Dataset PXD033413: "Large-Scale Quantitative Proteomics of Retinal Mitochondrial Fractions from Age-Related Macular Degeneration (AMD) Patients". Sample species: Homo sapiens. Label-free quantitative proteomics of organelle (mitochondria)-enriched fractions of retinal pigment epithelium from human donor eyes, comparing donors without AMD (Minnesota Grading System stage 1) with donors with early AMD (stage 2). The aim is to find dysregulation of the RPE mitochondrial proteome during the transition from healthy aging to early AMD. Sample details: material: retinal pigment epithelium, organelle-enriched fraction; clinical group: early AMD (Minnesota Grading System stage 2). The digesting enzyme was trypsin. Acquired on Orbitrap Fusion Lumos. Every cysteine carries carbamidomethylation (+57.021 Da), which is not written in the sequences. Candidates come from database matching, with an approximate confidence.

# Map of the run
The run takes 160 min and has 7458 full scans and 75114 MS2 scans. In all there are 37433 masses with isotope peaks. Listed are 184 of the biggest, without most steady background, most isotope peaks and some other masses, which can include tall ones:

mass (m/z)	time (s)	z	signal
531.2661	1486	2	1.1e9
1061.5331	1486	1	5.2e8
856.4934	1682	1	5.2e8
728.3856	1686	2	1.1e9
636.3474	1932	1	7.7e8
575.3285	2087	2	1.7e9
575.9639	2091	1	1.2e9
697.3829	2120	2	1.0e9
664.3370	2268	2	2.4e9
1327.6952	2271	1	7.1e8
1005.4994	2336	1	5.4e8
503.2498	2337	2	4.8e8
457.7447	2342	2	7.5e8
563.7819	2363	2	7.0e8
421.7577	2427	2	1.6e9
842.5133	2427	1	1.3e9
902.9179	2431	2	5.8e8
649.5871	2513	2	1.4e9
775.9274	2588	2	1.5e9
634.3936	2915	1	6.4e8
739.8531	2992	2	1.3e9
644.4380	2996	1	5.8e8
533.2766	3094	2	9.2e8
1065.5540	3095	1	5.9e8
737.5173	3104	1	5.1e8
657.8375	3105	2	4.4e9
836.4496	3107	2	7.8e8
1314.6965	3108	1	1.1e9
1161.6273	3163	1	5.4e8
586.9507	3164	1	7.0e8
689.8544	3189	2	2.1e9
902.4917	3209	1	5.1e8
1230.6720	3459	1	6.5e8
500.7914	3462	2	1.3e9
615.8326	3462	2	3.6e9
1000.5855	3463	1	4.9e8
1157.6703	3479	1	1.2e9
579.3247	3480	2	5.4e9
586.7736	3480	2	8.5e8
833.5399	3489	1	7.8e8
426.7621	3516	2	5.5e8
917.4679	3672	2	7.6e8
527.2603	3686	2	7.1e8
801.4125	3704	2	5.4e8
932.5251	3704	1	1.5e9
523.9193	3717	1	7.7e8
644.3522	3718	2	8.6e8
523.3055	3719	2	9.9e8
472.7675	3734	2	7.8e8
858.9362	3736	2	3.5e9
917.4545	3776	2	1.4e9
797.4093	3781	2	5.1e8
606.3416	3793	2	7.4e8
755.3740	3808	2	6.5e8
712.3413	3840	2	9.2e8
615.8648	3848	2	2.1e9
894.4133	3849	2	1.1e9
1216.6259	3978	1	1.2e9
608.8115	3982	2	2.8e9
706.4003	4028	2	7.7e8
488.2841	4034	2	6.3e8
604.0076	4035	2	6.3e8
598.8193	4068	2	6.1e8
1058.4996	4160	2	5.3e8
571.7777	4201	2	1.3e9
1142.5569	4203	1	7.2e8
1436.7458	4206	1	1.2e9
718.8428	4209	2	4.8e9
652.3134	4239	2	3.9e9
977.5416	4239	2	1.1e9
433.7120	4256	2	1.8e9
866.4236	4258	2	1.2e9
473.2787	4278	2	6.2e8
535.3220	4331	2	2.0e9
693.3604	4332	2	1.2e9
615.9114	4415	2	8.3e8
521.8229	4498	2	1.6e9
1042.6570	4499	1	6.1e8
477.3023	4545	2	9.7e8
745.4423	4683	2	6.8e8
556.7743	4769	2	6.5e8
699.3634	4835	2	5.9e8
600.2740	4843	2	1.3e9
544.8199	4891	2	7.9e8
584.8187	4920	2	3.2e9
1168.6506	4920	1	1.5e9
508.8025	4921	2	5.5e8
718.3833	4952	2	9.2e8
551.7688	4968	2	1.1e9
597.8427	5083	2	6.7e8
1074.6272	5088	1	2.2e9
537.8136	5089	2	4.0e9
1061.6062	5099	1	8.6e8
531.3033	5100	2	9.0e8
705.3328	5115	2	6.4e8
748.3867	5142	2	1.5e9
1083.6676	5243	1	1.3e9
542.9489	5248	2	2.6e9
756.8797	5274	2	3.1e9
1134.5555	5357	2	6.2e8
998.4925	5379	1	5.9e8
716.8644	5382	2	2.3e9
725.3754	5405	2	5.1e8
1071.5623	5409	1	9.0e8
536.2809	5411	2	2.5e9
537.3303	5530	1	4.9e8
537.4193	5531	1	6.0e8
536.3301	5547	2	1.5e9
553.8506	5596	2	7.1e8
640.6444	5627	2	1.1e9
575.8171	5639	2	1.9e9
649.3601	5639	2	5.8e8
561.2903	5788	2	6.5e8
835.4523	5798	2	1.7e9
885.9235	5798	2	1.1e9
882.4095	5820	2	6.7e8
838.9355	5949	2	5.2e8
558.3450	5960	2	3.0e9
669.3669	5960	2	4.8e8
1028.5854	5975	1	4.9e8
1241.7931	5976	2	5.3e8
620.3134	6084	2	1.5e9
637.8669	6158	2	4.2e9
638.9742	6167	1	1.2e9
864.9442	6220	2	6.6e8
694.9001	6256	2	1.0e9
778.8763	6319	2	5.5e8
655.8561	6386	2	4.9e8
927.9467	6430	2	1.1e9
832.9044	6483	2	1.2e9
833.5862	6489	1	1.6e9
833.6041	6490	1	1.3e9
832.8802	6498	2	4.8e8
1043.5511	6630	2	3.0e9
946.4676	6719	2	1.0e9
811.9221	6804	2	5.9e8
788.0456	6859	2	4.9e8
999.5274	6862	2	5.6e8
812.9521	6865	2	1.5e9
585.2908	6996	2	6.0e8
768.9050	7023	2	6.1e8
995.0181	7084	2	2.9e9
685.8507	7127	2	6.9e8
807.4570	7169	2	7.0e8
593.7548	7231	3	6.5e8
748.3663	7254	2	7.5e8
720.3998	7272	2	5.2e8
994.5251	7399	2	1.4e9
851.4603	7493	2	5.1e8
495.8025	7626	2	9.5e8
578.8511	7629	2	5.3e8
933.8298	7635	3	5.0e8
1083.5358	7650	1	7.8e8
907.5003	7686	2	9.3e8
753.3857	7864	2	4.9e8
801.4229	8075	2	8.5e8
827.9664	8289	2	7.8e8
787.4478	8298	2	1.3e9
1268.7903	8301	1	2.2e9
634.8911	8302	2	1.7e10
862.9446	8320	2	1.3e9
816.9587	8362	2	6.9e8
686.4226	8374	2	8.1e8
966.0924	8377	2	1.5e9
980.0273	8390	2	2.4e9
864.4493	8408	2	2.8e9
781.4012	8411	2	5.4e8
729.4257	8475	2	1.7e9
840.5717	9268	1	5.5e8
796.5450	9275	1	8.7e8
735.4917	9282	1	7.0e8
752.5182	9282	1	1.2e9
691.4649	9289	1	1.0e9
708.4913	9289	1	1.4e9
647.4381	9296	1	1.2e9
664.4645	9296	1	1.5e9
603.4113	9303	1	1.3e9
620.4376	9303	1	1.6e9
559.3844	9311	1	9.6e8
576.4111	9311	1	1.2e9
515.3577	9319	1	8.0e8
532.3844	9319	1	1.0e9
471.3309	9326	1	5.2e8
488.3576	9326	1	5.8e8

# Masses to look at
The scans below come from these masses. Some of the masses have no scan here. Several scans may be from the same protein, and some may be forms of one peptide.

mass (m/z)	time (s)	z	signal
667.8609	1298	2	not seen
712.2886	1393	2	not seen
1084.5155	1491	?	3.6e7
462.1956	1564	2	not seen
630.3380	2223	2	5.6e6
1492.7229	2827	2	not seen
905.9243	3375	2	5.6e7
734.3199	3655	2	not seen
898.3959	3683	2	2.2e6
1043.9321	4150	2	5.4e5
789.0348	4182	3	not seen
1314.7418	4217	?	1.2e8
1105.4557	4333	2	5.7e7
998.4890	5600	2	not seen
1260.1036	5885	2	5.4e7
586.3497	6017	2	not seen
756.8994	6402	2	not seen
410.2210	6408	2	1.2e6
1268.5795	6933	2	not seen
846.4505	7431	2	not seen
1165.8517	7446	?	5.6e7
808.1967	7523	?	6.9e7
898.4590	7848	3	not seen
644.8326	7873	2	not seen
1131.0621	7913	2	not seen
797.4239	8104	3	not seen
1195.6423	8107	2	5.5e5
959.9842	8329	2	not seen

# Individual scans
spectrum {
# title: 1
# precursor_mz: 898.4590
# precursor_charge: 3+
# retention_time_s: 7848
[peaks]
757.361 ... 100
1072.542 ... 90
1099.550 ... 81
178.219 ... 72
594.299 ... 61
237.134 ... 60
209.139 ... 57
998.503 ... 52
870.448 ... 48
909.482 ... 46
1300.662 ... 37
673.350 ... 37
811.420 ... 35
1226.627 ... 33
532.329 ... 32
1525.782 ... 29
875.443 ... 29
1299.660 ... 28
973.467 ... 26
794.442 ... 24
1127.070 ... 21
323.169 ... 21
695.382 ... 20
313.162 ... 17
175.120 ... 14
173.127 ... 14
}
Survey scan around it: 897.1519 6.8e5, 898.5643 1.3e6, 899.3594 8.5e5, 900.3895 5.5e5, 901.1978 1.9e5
Likeliest peptide: HVPVVYVDYPGPASLTQIYGTFNR, 99%
Source protein: Cytoplasmic dynein 1 heavy chain 1 (DYNC1H1, Q14204)
What each peak is: 757.361 is y6, 1072.542 is b9, 1099.550 is y9, 594.299 is y5, 237.134 is b2, 209.139 is a2, 998.503 is y8, 870.448 is y7, 909.482 is b8, 1300.662 is y11+i, 673.350 is PVVYVD internal, 811.420 is y15^2, 1226.627 is b11, 532.329 is b5, 1299.660 is y11, 323.169 is PGPA internal, 695.382 is b6, 175.120 is y1

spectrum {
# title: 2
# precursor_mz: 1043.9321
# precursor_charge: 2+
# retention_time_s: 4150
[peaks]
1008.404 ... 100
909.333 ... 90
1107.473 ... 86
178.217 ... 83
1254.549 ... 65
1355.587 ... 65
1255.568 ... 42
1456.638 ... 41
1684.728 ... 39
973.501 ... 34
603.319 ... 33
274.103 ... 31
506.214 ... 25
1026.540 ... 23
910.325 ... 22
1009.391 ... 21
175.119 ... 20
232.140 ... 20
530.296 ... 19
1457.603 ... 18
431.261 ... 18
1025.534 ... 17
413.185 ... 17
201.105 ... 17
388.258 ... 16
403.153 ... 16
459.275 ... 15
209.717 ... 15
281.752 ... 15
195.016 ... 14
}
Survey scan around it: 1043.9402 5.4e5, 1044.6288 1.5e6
Likeliest peptide: SADEPMTTFVVCNECGNR, 99%
Source protein: Transcription elongation factor A protein 1 (TCEA1, P23193)
What each peak is: 1008.404 is y8, 909.333 is y7, 1107.473 is y9, 1254.549 is y10, 1355.587 is y11, 1456.638 is y12, 1684.728 is y14, 274.103 is b3, 506.214 is y4, 175.119 is y1, 403.153 is b4

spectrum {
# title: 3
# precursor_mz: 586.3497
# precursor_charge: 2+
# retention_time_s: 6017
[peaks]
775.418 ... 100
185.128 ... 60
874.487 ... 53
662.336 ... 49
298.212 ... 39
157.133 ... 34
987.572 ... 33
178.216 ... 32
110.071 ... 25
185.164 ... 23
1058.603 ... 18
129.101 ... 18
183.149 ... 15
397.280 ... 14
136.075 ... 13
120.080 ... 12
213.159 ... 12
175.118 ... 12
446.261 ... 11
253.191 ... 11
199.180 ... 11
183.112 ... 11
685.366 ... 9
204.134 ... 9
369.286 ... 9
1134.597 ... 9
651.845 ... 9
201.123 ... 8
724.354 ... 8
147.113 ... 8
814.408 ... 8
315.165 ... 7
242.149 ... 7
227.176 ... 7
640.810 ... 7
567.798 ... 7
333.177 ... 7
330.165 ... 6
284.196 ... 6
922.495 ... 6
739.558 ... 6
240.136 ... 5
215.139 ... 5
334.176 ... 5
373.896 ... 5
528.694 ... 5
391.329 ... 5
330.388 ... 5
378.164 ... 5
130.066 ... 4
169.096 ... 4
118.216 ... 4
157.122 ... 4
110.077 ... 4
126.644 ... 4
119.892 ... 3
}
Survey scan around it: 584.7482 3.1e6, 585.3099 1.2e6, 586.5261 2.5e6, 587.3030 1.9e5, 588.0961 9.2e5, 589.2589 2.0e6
Likeliest peptide: LALVISELEGK, 99%
Source protein: Tripartite motif-containing protein 26 (TRIM26, Q12899)
What each peak is: 775.418 is y7, 185.128 is b2, 874.487 is y8, 662.336 is y6, 298.212 is b3, 157.133 is a2, 987.572 is y9, 185.164 is LV-28 internal, 1058.603 is y10, 129.101 is y1-18, 397.280 is b4, 213.159 is LV internal, 446.261 is y4, 183.112 is IS-18 internal, 204.134 is y2, 369.286 is a4, 201.123 is IS internal, 147.113 is y1, 315.165 is y3-18, 333.177 is y3, 330.165 is ISE internal, 284.196 is ALV internal

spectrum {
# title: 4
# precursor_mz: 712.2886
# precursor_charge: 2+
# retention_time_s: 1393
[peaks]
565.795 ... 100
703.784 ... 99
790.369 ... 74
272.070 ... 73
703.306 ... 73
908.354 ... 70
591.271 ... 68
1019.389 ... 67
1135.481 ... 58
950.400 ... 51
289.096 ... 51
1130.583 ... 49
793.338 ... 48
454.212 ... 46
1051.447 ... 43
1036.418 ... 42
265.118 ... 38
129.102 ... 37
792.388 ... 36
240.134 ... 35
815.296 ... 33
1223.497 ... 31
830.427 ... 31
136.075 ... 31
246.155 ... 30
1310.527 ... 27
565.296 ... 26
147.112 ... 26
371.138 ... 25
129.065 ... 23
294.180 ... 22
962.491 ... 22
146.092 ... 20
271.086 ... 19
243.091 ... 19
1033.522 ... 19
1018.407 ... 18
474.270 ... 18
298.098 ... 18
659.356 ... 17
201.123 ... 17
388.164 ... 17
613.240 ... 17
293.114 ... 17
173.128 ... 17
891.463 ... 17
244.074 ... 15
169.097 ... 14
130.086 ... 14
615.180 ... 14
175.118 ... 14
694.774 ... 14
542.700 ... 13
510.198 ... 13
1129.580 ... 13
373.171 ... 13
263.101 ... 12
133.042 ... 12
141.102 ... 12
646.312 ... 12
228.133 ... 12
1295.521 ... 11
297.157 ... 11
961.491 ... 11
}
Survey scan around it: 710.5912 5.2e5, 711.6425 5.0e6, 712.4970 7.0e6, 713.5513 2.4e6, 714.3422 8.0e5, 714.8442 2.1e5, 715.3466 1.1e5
Likeliest peptide: QCVQDSDHCFK, 99%
Source protein: Neurogenic locus notch homolog protein 2 (NOTCH2, Q04721)
What each peak is: 703.784 is p-17^2, 272.070 is b2-17, 908.354 is y7, 591.271 is y4, 1019.389 is y8-17, 1135.481 is y9, 289.096 is b2, 793.338 is y6, 454.212 is y3, 1036.418 is y8, 129.102 is y1-18, 815.296 is b7-18, 147.112 is y1, 371.138 is b3-17, 294.180 is y2, 271.086 is b2-18, 1018.407 is y8-18, 298.098 is HC internal, 388.164 is b3, 613.240 is b5-18, 130.086 is y1-17, 510.198 is y8-17^2, 133.042 is immonium C(cam), 228.133 is VQ internal, 1295.521 is y10

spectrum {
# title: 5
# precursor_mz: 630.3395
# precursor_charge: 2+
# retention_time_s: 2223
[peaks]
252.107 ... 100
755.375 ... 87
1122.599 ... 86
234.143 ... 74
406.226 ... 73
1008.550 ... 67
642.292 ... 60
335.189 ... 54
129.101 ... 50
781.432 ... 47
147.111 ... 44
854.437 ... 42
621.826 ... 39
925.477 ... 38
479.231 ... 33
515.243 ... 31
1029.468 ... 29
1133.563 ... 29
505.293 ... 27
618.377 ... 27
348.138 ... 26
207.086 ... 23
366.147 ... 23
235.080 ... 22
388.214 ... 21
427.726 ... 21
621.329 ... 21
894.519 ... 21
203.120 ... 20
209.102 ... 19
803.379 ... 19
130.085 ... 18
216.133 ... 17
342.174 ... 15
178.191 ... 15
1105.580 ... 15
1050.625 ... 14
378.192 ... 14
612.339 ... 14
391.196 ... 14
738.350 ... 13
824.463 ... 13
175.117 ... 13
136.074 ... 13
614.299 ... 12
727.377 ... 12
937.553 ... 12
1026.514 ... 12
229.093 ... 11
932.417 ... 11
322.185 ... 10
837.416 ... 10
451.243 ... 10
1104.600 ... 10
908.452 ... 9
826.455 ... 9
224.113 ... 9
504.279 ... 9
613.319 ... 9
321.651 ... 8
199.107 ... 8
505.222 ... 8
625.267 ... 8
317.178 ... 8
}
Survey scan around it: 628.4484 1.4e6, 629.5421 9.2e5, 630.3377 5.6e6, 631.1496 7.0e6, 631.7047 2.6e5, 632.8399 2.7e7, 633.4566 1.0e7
Likeliest peptide: HNNLYLVATSK, 99%
Source protein: AP-1 complex subunit mu-1 (AP1M1, Q9BXS5)
What each peak is: 252.107 is b2, 755.375 is b6, 1122.599 is y10, 234.143 is y2, 406.226 is y4, 1008.550 is y9, 642.292 is b5, 335.189 is y3, 129.101 is y1-18, 781.432 is y7, 147.111 is y1, 854.437 is b7, 621.826 is p-17^2, 925.477 is b8, 479.231 is b4, 505.293 is y5, 618.377 is y6, 348.138 is b3-18, 366.147 is b3, 235.080 is b2-17, 388.214 is y4-18, 427.726 is b7^2, 621.329 is p-18^2, 894.519 is y8, 130.085 is y1-17, 216.133 is y2-18, 342.174 is NNL internal, 1105.580 is y10-17, 378.192 is b6^2, 391.196 is NLY internal, 738.350 is b6-17, 136.074 is immonium Y, 614.299 is a5, 727.377 is a6, 229.093 is NN internal, 837.416 is b7-17, 1104.600 is y10-18, 908.452 is b8-17, 224.113 is a2, 504.279 is NLYL internal, 321.651 is b5^2, 625.267 is b5-17, 317.178 is y3-18

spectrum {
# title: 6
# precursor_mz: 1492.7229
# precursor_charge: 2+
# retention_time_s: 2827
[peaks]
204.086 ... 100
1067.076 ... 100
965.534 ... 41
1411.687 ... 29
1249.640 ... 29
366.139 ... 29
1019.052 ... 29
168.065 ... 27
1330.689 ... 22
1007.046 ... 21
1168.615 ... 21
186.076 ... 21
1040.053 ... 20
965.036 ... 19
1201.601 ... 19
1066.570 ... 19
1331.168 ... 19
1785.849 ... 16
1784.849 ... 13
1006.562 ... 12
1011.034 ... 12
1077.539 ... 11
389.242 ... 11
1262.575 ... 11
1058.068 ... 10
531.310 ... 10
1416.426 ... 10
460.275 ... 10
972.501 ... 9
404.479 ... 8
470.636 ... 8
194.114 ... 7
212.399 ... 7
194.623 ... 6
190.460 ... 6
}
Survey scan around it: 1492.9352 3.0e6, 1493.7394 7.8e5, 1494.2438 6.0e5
Likeliest peptide: none found

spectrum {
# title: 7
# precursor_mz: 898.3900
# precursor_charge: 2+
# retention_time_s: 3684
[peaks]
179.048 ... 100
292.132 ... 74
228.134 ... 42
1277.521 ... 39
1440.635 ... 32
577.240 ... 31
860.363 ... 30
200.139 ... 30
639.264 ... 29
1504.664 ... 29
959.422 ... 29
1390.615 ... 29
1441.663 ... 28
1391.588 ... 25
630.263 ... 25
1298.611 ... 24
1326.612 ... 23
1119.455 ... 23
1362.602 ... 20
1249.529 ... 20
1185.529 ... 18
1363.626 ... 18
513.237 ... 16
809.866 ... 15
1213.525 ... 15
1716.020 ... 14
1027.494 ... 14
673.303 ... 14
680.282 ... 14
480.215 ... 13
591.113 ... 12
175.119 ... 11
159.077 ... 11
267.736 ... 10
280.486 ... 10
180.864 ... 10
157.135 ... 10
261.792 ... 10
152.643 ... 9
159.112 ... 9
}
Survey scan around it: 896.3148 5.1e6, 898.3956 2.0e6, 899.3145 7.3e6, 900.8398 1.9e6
Likeliest peptide: GEM(+15.99)SRPGEVCSALNLC, 95%
Source protein: Prosaposin (PSAP, P07602)
What each peak is: 179.048 is y1, 292.132 is y2, 228.134 is LN internal, 1277.521 is b12, 577.240 is b5, 860.363 is b8, 200.139 is LN-28 internal, 639.264 is b12^2, 959.422 is b9, 1390.615 is b13, 630.263 is b12-18^2, 1326.612 is b13-64, 1119.455 is b10, 1249.529 is a12, 513.237 is b5-64, 1213.525 is b12-64, 480.215 is b9^2, 159.077 is a2

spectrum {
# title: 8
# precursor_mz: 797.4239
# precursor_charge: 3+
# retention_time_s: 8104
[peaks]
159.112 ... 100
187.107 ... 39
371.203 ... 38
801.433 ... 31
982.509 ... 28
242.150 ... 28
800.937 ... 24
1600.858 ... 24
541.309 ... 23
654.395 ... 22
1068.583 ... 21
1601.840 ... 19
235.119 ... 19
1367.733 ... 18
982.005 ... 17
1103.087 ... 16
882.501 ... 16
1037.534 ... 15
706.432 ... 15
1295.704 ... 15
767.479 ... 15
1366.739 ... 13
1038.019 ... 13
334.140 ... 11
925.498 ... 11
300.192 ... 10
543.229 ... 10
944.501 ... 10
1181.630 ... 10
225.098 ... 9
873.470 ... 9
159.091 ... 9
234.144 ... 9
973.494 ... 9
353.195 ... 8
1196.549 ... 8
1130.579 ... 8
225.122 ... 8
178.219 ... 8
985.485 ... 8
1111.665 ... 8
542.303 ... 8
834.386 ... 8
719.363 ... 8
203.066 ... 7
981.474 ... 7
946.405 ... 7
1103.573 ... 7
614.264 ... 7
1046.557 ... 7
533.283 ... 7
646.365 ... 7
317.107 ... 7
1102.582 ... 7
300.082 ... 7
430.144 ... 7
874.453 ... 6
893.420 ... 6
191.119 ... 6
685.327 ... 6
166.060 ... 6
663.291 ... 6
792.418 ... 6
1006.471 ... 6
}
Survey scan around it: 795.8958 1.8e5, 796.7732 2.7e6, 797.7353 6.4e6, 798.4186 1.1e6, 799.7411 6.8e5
Likeliest peptide: SVLQNTFPHANIWDILGIHSK, 99%
Source protein: UDP-glucose:glycoprotein glucosyltransferase 2 (UGGT2, Q9NYU1)
What each peak is: 159.112 is a2, 187.107 is b2, 371.203 is y3, 801.433 is y14^2+i, 982.509 is y17^2+i, 242.150 is LQ internal, 800.937 is y14^2, 1600.858 is y14, 541.309 is y5, 654.395 is y6, 1068.583 is y9, 235.119 is PH internal, 1367.733 is y12+i, 982.005 is y17^2, 1103.087 is y19^2+i, 882.501 is y8, 1037.534 is y18-17^2, 1295.704 is y11, 767.479 is y7, 1366.739 is y12, 925.498 is b16^2, 300.192 is b3, 225.098 is HS internal, 159.091 is immonium W, 234.144 is y2, 973.494 is y17-17^2, 353.195 is y3-18, 542.303 is b5, 719.363 is PHANIW internal, 533.283 is PHANI internal, 1102.582 is y19^2, 874.453 is y15^2, 792.418 is y14-17^2

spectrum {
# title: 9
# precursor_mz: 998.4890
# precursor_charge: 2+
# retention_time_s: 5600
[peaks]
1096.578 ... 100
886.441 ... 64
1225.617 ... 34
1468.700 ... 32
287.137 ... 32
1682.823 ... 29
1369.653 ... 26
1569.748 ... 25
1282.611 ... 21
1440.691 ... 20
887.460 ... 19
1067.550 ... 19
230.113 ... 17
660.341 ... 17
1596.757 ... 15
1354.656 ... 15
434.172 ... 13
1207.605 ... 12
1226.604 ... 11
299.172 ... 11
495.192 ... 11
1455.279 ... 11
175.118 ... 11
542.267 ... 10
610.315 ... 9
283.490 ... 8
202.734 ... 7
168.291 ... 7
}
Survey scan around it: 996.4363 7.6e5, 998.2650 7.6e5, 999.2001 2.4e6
Likeliest peptide: TQGLQNEEPLPEGWEIR, 99%
Source protein: NEDD4-like E3 ubiquitin-protein ligase WWP1 (WWP1, Q9H0M0)
What each peak is: 1096.578 is y9, 886.441 is y7, 1225.617 is y10, 1468.700 is y12, 287.137 is b3, 230.113 is b2, 660.341 is y5, 1596.757 is y13, 1354.656 is y11, 1207.605 is b11, 299.172 is QGL internal, 175.118 is y1

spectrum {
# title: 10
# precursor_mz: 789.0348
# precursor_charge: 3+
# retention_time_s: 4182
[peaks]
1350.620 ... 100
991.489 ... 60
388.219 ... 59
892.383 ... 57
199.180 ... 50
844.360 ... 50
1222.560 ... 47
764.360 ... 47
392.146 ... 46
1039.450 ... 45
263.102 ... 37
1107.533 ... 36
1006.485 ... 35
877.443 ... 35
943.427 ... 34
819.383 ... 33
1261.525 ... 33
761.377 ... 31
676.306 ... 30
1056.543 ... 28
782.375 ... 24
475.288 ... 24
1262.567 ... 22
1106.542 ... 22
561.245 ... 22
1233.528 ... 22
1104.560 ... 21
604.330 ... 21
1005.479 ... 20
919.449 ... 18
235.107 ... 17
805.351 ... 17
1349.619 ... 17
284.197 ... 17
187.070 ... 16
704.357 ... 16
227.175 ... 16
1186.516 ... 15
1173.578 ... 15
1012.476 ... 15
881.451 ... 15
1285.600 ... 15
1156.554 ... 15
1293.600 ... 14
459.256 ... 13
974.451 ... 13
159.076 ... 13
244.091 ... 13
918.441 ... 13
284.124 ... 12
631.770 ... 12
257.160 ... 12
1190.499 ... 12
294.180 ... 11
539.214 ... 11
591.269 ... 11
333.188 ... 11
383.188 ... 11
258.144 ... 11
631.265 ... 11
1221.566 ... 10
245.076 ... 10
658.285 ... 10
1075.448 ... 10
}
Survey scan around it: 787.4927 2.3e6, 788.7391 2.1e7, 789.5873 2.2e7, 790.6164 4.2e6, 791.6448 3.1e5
Likeliest peptide: GEMSRPGEVCSALNLCESLQK, 99%
Source protein: Prosaposin (PSAP, P07602)
What each peak is: 991.489 is y8, 844.360 is b8, 764.360 is y6, 877.443 is y7, 943.427 is b9, 1261.525 is b12, 761.377 is y13^2, 475.288 is y4, 561.245 is b5, 1233.528 is a12, 1104.560 is y9, 604.330 is y5, 187.070 is b2, 974.451 is y8-17, 159.076 is a2, 284.124 is PGE internal, 631.770 is b12^2+i, 257.160 is y2-18, 1190.499 is b11, 258.144 is y2-17, 631.265 is b12^2

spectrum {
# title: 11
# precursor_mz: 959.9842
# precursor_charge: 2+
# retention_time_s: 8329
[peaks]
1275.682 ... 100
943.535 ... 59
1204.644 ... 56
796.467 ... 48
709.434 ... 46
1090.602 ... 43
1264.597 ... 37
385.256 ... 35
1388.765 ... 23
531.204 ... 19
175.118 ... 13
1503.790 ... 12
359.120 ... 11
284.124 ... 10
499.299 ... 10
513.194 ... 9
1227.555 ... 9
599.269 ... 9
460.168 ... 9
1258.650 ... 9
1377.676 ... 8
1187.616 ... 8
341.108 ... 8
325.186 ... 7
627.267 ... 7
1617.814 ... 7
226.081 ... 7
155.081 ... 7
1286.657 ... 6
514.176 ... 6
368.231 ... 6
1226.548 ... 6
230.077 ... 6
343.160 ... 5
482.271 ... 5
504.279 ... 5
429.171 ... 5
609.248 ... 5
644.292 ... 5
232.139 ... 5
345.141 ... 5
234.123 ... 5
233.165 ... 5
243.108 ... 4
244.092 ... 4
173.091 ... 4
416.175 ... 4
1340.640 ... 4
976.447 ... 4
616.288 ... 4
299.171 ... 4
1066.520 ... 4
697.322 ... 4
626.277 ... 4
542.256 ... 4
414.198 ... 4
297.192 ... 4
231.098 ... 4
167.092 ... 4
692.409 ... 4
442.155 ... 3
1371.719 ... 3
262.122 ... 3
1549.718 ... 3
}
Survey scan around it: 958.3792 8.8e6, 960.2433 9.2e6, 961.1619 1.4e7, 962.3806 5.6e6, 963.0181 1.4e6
Likeliest peptide: ATENDIANFFSPLNPIR, 99%
Source protein: Heterogeneous nuclear ribonucleoprotein H3 (HNRNPH3, P31942)
What each peak is: 1275.682 is y11, 943.535 is y8, 1204.644 is y10, 796.467 is y7, 709.434 is y6, 1090.602 is y9, 385.256 is y3, 1388.765 is y12, 531.204 is b5, 175.118 is y1, 1503.790 is y13, 359.120 is END internal, 284.124 is b3-18, 499.299 is y4, 513.194 is b5-18, 460.168 is TEND internal, 1258.650 is y11-17, 1187.616 is y10-17, 341.108 is END-18 internal, 325.186 is PLN internal, 627.267 is b6-17, 226.081 is EN-18 internal, 155.081 is b2-18, 514.176 is b5-17, 368.231 is y3-17, 230.077 is ND internal, 343.160 is NDI internal, 482.271 is y4-17, 644.292 is b6, 345.141 is TEN internal, 244.092 is EN internal, 173.091 is b2, 416.175 is b4, 616.288 is a6, 299.171 is IAN internal, 697.322 is b7-18, 626.277 is b6-18, 414.198 is NDIA internal, 231.098 is TE internal, 692.409 is y6-17

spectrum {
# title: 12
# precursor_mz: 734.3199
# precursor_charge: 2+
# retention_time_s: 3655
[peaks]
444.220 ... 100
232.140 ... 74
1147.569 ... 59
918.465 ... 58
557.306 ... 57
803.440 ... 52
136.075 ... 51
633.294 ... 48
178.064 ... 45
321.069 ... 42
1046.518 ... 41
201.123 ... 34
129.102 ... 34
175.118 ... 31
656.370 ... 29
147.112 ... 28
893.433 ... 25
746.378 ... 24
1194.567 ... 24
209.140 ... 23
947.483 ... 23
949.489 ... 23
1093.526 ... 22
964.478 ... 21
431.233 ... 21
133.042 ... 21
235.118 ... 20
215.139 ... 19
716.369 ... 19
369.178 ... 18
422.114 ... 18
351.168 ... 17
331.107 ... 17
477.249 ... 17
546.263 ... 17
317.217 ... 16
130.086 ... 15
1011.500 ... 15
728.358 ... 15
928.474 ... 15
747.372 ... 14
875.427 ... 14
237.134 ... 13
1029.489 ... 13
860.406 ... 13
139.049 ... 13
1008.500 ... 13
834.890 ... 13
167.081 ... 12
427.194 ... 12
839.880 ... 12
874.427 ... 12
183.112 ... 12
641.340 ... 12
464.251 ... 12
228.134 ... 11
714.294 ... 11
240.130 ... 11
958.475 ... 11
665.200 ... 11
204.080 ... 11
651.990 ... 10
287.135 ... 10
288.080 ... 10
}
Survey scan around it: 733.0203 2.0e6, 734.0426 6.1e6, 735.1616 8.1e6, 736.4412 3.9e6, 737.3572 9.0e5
Likeliest peptide: CCTQDFVLPDGR, 99%
Source protein: Cytochrome P450 4F11 (CYP4F11, Q9HBI6)
What each peak is: 444.220 is y4, 232.140 is y2, 1147.569 is y10, 918.465 is y8, 557.306 is y5, 803.440 is y7, 321.069 is b2, 1046.518 is y9, 175.118 is y1, 656.370 is y6, 133.042 is a1, 422.114 is b3, 1029.489 is y9-17, 427.194 is y4-17, 665.200 is b5

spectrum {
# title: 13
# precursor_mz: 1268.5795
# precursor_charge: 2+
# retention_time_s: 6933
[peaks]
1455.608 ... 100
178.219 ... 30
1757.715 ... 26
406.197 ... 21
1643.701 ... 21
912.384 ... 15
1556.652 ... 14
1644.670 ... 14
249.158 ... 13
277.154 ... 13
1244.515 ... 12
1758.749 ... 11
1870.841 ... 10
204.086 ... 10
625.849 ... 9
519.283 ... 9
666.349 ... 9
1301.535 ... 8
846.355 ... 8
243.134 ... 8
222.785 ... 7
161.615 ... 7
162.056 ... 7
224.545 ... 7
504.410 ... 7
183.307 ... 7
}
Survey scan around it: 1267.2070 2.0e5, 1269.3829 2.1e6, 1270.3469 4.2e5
Likeliest peptide: YIELFLNSTPGGGSGMGGSGMGGYGR(+14.02), 35% / none of these, 65%
Source protein: Heterogeneous nuclear ribonucleoprotein H3 (HNRNPH3, P31942), if the peptide is right
What each peak is: 1455.608 is y17, 1757.715 is y20, 406.197 is b3, 1643.701 is y19, 1556.652 is y18, 249.158 is a2, 277.154 is b2, 1244.515 is y14, 519.283 is b4, 666.349 is b5, 1301.535 is y15, 243.134 is IE internal

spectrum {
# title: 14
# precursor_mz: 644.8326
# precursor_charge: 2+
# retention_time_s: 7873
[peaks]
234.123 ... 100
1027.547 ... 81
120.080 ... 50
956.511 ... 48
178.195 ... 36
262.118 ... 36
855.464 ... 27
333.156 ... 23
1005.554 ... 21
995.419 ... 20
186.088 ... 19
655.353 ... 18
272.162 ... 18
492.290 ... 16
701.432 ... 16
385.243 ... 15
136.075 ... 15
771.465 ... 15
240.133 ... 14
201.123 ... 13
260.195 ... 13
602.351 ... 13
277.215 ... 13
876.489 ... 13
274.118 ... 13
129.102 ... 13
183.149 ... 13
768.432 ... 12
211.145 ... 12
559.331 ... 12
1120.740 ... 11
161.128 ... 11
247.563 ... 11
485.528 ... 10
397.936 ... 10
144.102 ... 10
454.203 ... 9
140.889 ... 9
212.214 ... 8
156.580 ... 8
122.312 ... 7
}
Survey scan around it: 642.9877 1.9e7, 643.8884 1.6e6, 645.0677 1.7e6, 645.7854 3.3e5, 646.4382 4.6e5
Likeliest peptide: EDLMAGIIIAGW, 30% / none of these, 70%
Source protein: Proteasome subunit beta type-6 (PSMB6, P28072), if the peptide is right
What each peak is: 1027.547 is b10, 956.511 is b9, 262.118 is y2, 333.156 is y3

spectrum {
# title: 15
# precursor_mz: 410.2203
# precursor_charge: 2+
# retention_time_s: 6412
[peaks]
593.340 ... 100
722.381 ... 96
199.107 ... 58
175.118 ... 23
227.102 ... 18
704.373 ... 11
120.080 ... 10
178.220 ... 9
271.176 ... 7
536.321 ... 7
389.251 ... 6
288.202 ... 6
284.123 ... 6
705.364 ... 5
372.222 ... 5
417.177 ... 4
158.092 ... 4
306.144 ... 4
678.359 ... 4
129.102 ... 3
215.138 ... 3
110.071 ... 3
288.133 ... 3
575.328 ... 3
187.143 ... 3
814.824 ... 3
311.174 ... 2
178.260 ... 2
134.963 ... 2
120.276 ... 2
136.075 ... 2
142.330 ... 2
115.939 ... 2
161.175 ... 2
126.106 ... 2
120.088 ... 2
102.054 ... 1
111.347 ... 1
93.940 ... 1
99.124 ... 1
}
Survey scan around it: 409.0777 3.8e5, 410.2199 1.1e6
Likeliest peptide: PEGFTLR, 99%
Source protein: Neurogenic locus notch homolog protein 2 (NOTCH2, Q04721)
What each peak is: 593.340 is y5, 722.381 is y6, 199.107 is a2, 175.118 is y1, 227.102 is b2, 704.373 is y6-18, 120.080 is immonium F, 271.176 is y2-17, 536.321 is y4, 389.251 is y3, 288.202 is y2, 284.123 is b3, 372.222 is y3-17, 158.092 is y1-17, 306.144 is GFT internal, 215.138 is TL internal, 288.133 is GFT-18 internal, 575.328 is y5-18, 187.143 is TL-28 internal, 102.054 is immonium E

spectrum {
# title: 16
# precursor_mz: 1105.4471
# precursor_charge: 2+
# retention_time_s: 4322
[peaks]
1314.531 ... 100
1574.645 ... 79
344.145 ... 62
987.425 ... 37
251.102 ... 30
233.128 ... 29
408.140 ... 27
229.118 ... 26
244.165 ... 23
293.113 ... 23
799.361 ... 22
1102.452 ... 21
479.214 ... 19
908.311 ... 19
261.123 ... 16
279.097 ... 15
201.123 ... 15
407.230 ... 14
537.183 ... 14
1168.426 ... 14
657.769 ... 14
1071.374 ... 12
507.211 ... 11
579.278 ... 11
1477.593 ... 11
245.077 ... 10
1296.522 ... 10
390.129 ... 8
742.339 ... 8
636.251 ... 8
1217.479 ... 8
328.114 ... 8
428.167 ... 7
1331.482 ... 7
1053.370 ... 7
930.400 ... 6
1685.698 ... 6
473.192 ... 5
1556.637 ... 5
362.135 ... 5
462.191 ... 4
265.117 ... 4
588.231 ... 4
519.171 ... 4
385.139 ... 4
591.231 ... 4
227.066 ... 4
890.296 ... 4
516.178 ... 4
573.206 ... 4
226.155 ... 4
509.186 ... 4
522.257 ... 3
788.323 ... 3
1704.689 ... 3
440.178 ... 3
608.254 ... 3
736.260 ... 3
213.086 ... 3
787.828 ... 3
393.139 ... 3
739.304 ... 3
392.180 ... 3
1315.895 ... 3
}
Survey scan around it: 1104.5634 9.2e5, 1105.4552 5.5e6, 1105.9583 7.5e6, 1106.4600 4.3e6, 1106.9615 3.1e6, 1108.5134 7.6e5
Likeliest peptide: VEDYEPYPDDGMGYGDYPK, 99%
Source protein: NADH dehydrogenase [ubiquinone] 1 beta subcomplex subunit 8, mitochondrial (NDUFB8, O95169)
What each peak is: 1314.531 is y12, 1574.645 is y14, 344.145 is b3, 987.425 is y9, 251.102 is DY-28 internal, 233.128 is PY-28 internal, 408.140 is EDY internal, 229.118 is b2, 244.165 is y2, 293.113 is YE internal, 799.361 is y7, 1102.452 is y10, 479.214 is a4, 261.123 is PY internal, 279.097 is DY internal, 201.123 is a2, 407.230 is y3, 537.183 is EDYE internal, 657.769 is y12^2, 507.211 is b4, 579.278 is y5, 1477.593 is y13, 245.077 is ED internal, 1296.522 is y12-18, 390.129 is EDY-18 internal, 742.339 is y6, 636.251 is b5, 1217.479 is y11, 328.114 is PDD internal, 930.400 is y8, 1556.637 is y14-18, 265.117 is YE-28 internal, 588.231 is PYPDD internal, 227.066 is ED-18 internal, 516.178 is PDDGM internal, 226.155 is y2-18, 522.257 is y4, 788.323 is y14^2+i, 608.254 is a5, 213.086 is PD internal, 787.828 is y14^2, 393.139 is GYGD internal, 739.304 is y13^2

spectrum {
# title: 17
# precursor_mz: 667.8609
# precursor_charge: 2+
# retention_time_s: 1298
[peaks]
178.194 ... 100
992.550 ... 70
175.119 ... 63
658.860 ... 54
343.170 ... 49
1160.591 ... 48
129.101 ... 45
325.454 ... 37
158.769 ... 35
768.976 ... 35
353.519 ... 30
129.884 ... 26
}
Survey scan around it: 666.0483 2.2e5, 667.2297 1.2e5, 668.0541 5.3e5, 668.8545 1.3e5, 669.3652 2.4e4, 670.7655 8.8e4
Likeliest peptide: EGRPPEPTPAKR, 60% / none of these, 40%
Source protein: Serine/arginine repetitive matrix protein 2 (SRRM2, Q9UQ35), if the peptide is right
What each peak is: 992.550 is y9, 175.119 is y1, 658.860 is p-18^2, 343.170 is b3, 1160.591 is b11

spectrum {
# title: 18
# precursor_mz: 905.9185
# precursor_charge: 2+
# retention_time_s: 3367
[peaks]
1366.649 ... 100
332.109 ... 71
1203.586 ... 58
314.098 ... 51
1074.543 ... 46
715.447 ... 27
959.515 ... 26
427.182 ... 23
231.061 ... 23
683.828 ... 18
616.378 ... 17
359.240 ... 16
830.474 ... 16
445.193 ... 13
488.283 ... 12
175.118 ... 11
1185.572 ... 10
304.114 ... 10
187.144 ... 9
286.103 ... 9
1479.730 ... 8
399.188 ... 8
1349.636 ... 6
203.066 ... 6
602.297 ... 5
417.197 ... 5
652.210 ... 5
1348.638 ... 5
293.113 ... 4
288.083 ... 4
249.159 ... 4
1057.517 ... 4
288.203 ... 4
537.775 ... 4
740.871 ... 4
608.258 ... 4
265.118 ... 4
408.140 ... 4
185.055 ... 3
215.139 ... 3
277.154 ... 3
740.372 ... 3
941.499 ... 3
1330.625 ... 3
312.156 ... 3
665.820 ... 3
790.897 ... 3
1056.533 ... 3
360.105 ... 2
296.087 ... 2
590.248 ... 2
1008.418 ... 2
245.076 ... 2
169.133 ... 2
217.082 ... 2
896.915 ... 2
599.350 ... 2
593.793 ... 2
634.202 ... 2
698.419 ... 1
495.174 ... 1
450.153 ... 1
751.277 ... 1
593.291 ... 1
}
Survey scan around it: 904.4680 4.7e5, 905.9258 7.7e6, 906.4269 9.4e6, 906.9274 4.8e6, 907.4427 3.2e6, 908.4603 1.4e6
Likeliest peptide: DDTIYEDEDVKEAIR, 99%
Source protein: Cytochrome b-c1 complex subunit 7 (UQCRB, P14927)
What each peak is: 1366.649 is y11, 332.109 is b3, 1203.586 is y10, 314.098 is b3-18, 1074.543 is y9, 715.447 is y6, 959.515 is y8, 427.182 is b4-18, 231.061 is b2, 683.828 is y11^2, 616.378 is y5, 359.240 is y3, 830.474 is y7, 445.193 is b4, 488.283 is y4, 175.118 is y1, 1185.572 is y10-18, 304.114 is a3, 187.144 is TI-28 internal, 1479.730 is y12, 1349.636 is y11-18+i, 203.066 is a2, 602.297 is y10^2, 417.197 is a4, 1348.638 is y11-18, 293.113 is YE internal, 249.159 is IY-28 internal, 1057.517 is y9-17, 288.203 is y2, 537.775 is y9^2, 740.871 is y12^2+i, 608.258 is b5, 265.118 is YE-28 internal, 408.140 is YED internal, 215.139 is TI internal, 277.154 is IY internal, 740.372 is y12^2, 941.499 is y8-18, 790.897 is y13^2, 1056.533 is y9-18, 360.105 is DED internal, 590.248 is b5-18, 245.076 is ED internal, 217.082 is DT internal, 896.915 is p-18^2, 599.350 is y5-17, 593.793 is y10-18^2+i, 698.419 is y6-17, 593.291 is y10-18^2

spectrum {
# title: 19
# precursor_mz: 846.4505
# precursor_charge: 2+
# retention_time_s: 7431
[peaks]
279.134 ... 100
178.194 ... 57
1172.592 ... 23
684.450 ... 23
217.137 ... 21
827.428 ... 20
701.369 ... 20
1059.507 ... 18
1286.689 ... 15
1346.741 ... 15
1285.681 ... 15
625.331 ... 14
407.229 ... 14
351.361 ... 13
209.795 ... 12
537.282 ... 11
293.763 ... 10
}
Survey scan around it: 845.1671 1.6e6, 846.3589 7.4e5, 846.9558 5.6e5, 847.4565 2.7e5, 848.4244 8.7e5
Likeliest peptide: MLTPAFHFNILKPY, 90%
Source protein: Cytochrome P450 4F11 (CYP4F11, Q9HBI6) (or a close relative)
What each peak is: 279.134 is y2, 1172.592 is b10, 217.137 is a2, 1059.507 is b9, 1286.689 is b11+i, 1285.681 is b11, 407.229 is y3

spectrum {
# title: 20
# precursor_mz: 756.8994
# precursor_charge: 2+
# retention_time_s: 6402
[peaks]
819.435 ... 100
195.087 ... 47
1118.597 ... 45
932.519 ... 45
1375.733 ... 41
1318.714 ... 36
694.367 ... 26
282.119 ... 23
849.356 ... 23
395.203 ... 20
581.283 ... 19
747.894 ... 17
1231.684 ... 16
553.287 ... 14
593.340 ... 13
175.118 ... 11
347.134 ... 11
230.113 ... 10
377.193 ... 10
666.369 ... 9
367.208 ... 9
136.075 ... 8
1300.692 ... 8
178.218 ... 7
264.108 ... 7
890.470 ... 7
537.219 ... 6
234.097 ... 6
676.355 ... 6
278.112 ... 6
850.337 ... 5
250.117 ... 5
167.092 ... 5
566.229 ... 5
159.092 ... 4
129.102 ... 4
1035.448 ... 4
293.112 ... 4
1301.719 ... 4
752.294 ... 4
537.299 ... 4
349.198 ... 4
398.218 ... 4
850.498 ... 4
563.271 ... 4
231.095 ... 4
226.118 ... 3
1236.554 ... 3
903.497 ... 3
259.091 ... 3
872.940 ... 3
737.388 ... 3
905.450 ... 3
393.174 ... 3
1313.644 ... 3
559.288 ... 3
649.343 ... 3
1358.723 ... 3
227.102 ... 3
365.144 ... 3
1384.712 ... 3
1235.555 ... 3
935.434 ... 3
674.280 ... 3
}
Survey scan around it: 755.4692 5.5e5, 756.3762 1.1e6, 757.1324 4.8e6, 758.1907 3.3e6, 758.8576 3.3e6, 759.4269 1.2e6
Likeliest peptide: HGSLWLPEGFTLR, 99%
Source protein: Neurogenic locus notch homolog protein 2 (NOTCH2, Q04721)
What each peak is: 819.435 is y7, 195.087 is b2, 1118.597 is y9, 932.519 is y8, 1375.733 is y12, 1318.714 is y11, 694.367 is b6, 282.119 is b3, 395.203 is b4, 581.283 is b5, 747.894 is p-18^2, 1231.684 is y10, 553.287 is a5, 593.340 is y5, 175.118 is y1, 377.193 is b4-18, 666.369 is a6, 367.208 is a4, 1300.692 is y11-18, 264.108 is b3-18, 676.355 is b6-18, 167.092 is a2, 159.092 is immonium W, 563.271 is b5-18, 227.102 is PE internal

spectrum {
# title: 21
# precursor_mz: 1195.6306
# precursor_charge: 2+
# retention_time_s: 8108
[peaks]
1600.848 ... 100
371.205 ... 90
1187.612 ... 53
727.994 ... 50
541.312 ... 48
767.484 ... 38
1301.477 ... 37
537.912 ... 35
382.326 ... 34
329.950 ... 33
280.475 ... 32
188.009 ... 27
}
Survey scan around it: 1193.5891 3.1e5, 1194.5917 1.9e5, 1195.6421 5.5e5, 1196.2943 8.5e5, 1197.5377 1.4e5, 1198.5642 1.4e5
Same neutral mass as scan 8, in a different charge state and at about the same time. Recurring here: that scan's y3, y5, y7 and y14.
Likeliest peptide: SVLQNTFPHANIWDILGIHSK, 60% / none of these, 40%
Source protein: UDP-glucose:glycoprotein glucosyltransferase 2 (UGGT2, Q9NYU1), if the peptide is right
What each peak is: 1600.848 is y14, 371.205 is y3, 541.312 is y5, 767.484 is y7

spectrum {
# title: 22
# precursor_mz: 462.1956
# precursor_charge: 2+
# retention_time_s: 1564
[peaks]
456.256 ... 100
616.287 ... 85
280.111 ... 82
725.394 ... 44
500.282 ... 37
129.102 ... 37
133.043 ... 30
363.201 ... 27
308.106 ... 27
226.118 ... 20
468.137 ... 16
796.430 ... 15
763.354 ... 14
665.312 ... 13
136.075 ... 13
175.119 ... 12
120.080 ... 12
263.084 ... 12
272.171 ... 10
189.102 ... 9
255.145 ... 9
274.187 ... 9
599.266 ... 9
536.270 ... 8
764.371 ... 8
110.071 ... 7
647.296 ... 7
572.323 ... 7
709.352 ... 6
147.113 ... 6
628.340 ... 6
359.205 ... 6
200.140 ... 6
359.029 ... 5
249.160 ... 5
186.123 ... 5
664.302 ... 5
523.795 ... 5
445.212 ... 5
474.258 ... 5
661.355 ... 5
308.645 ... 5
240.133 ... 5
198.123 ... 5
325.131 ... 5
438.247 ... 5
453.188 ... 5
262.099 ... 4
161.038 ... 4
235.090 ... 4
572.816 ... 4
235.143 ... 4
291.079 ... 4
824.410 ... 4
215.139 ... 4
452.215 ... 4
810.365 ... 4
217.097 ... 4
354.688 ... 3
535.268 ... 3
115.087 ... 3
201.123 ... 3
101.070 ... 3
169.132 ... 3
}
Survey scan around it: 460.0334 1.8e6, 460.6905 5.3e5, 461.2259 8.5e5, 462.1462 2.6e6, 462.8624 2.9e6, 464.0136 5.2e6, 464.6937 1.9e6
Likeliest peptide: CFCPSPR, 99%
Source protein: Neurogenic locus notch homolog protein 2 (NOTCH2, Q04721)
What each peak is: 456.256 is y4, 616.287 is y5, 280.111 is a2, 133.043 is a1, 308.106 is b2, 468.137 is b3, 763.354 is y6, 175.119 is y1, 120.080 is immonium F, 272.171 is y2, 255.145 is y2-17, 599.266 is y5-17, 359.205 is y3, 308.645 is y5^2, 438.247 is y4-18, 453.188 is p-18^2

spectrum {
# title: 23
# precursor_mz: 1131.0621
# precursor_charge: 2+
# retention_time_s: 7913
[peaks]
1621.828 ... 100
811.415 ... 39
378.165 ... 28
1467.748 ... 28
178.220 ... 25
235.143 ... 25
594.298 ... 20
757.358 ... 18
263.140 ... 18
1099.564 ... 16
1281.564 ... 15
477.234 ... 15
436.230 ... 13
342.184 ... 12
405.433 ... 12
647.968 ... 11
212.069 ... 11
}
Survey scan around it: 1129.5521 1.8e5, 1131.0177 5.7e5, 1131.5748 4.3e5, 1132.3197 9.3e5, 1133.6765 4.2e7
Relative to scan 1, this peptide measures about 432.25 Da lighter. The peaks in common include scan 1's y5, y6, y9 and y15^2. Shifted by that mass: that scan's b6 to 263.140 (b2 here), b8 to 477.234 (b4 here).
Likeliest peptide: VYVDYPGPASLTQIYGTFNR, 90%
Source protein: Cytoplasmic dynein 1 heavy chain 1 (DYNC1H1, Q14204)
What each peak is: 1621.828 is y15, 811.415 is y15^2, 378.165 is YVD internal, 1467.748 is y13, 235.143 is a2, 594.298 is y5, 757.358 is y6, 263.140 is b2, 1099.564 is y9, 477.234 is b4, 436.230 is y3

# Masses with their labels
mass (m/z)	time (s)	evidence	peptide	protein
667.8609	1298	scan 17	EGRPPEPTPAKR (uncertain)	SRRM2, if the peptide is right
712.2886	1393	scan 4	QCVQDSDHCFK	NOTCH2
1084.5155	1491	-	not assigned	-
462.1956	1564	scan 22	CFCPSPR	NOTCH2
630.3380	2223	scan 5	HNNLYLVATSK	AP1M1
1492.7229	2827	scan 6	not assigned	-
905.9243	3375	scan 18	DDTIYEDEDVKEAIR	UQCRB
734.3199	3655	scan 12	CCTQDFVLPDGR	CYP4F11
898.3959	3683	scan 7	GEM(+15.99)SRPGEVCSALNLC	PSAP
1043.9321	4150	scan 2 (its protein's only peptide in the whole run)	SADEPMTTFVVCNECGNR	TCEA1 (rests on one peptide)
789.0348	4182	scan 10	GEMSRPGEVCSALNLCESLQK	PSAP
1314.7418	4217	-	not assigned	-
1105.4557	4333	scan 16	VEDYEPYPDDGMGYGDYPK	NDUFB8
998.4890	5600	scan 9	TQGLQNEEPLPEGWEIR	WWP1
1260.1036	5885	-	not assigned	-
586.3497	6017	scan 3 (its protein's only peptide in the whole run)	LALVISELEGK	TRIM26 (rests on one peptide)
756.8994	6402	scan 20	HGSLWLPEGFTLR	NOTCH2
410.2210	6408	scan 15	PEGFTLR	NOTCH2
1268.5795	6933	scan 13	YIELFLNSTPGGGSGMGGSGMGGYGR(+14.02) (only a guess)	HNRNPH3, if the peptide is right
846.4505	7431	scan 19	MLTPAFHFNILKPY	CYP4F11 (or a close relative)
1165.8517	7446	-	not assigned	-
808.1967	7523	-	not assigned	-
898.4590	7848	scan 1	HVPVVYVDYPGPASLTQIYGTFNR	DYNC1H1
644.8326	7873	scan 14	EDLMAGIIIAGW (only a guess)	PSMB6, if the peptide is right
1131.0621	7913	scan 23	VYVDYPGPASLTQIYGTFNR	DYNC1H1
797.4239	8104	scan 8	SVLQNTFPHANIWDILGIHSK	UGGT2
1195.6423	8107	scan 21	SVLQNTFPHANIWDILGIHSK (uncertain)	UGGT2, if the peptide is right
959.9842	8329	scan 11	ATENDIANFFSPLNPIR	HNRNPH3

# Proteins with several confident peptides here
- Scans 1 and 23: 2 peptides of Cytoplasmic dynein 1 heavy chain 1 (DYNC1H1, Q14204). These scans cover residues 2730-2753 of its 4646 residues.
- Scans 4, 15, 20 and 22: 4 peptides of Neurogenic locus notch homolog protein 2 (NOTCH2, Q04721). These scans cover residues 1366-1372, 1631-1641 and 1706-1718 of its 2471 residues.
- Scans 7 and 10: 2 peptides of Prosaposin (PSAP, P07602). These scans cover residues 123-143 of its 524 residues.
- Scans 12 and 19: 2 peptides of Cytochrome P450 4F11 (CYP4F11, Q9HBI6). These scans cover residues 150-163 and 401-412 of its 524 residues. 1 of the peptides could also come from a close relative.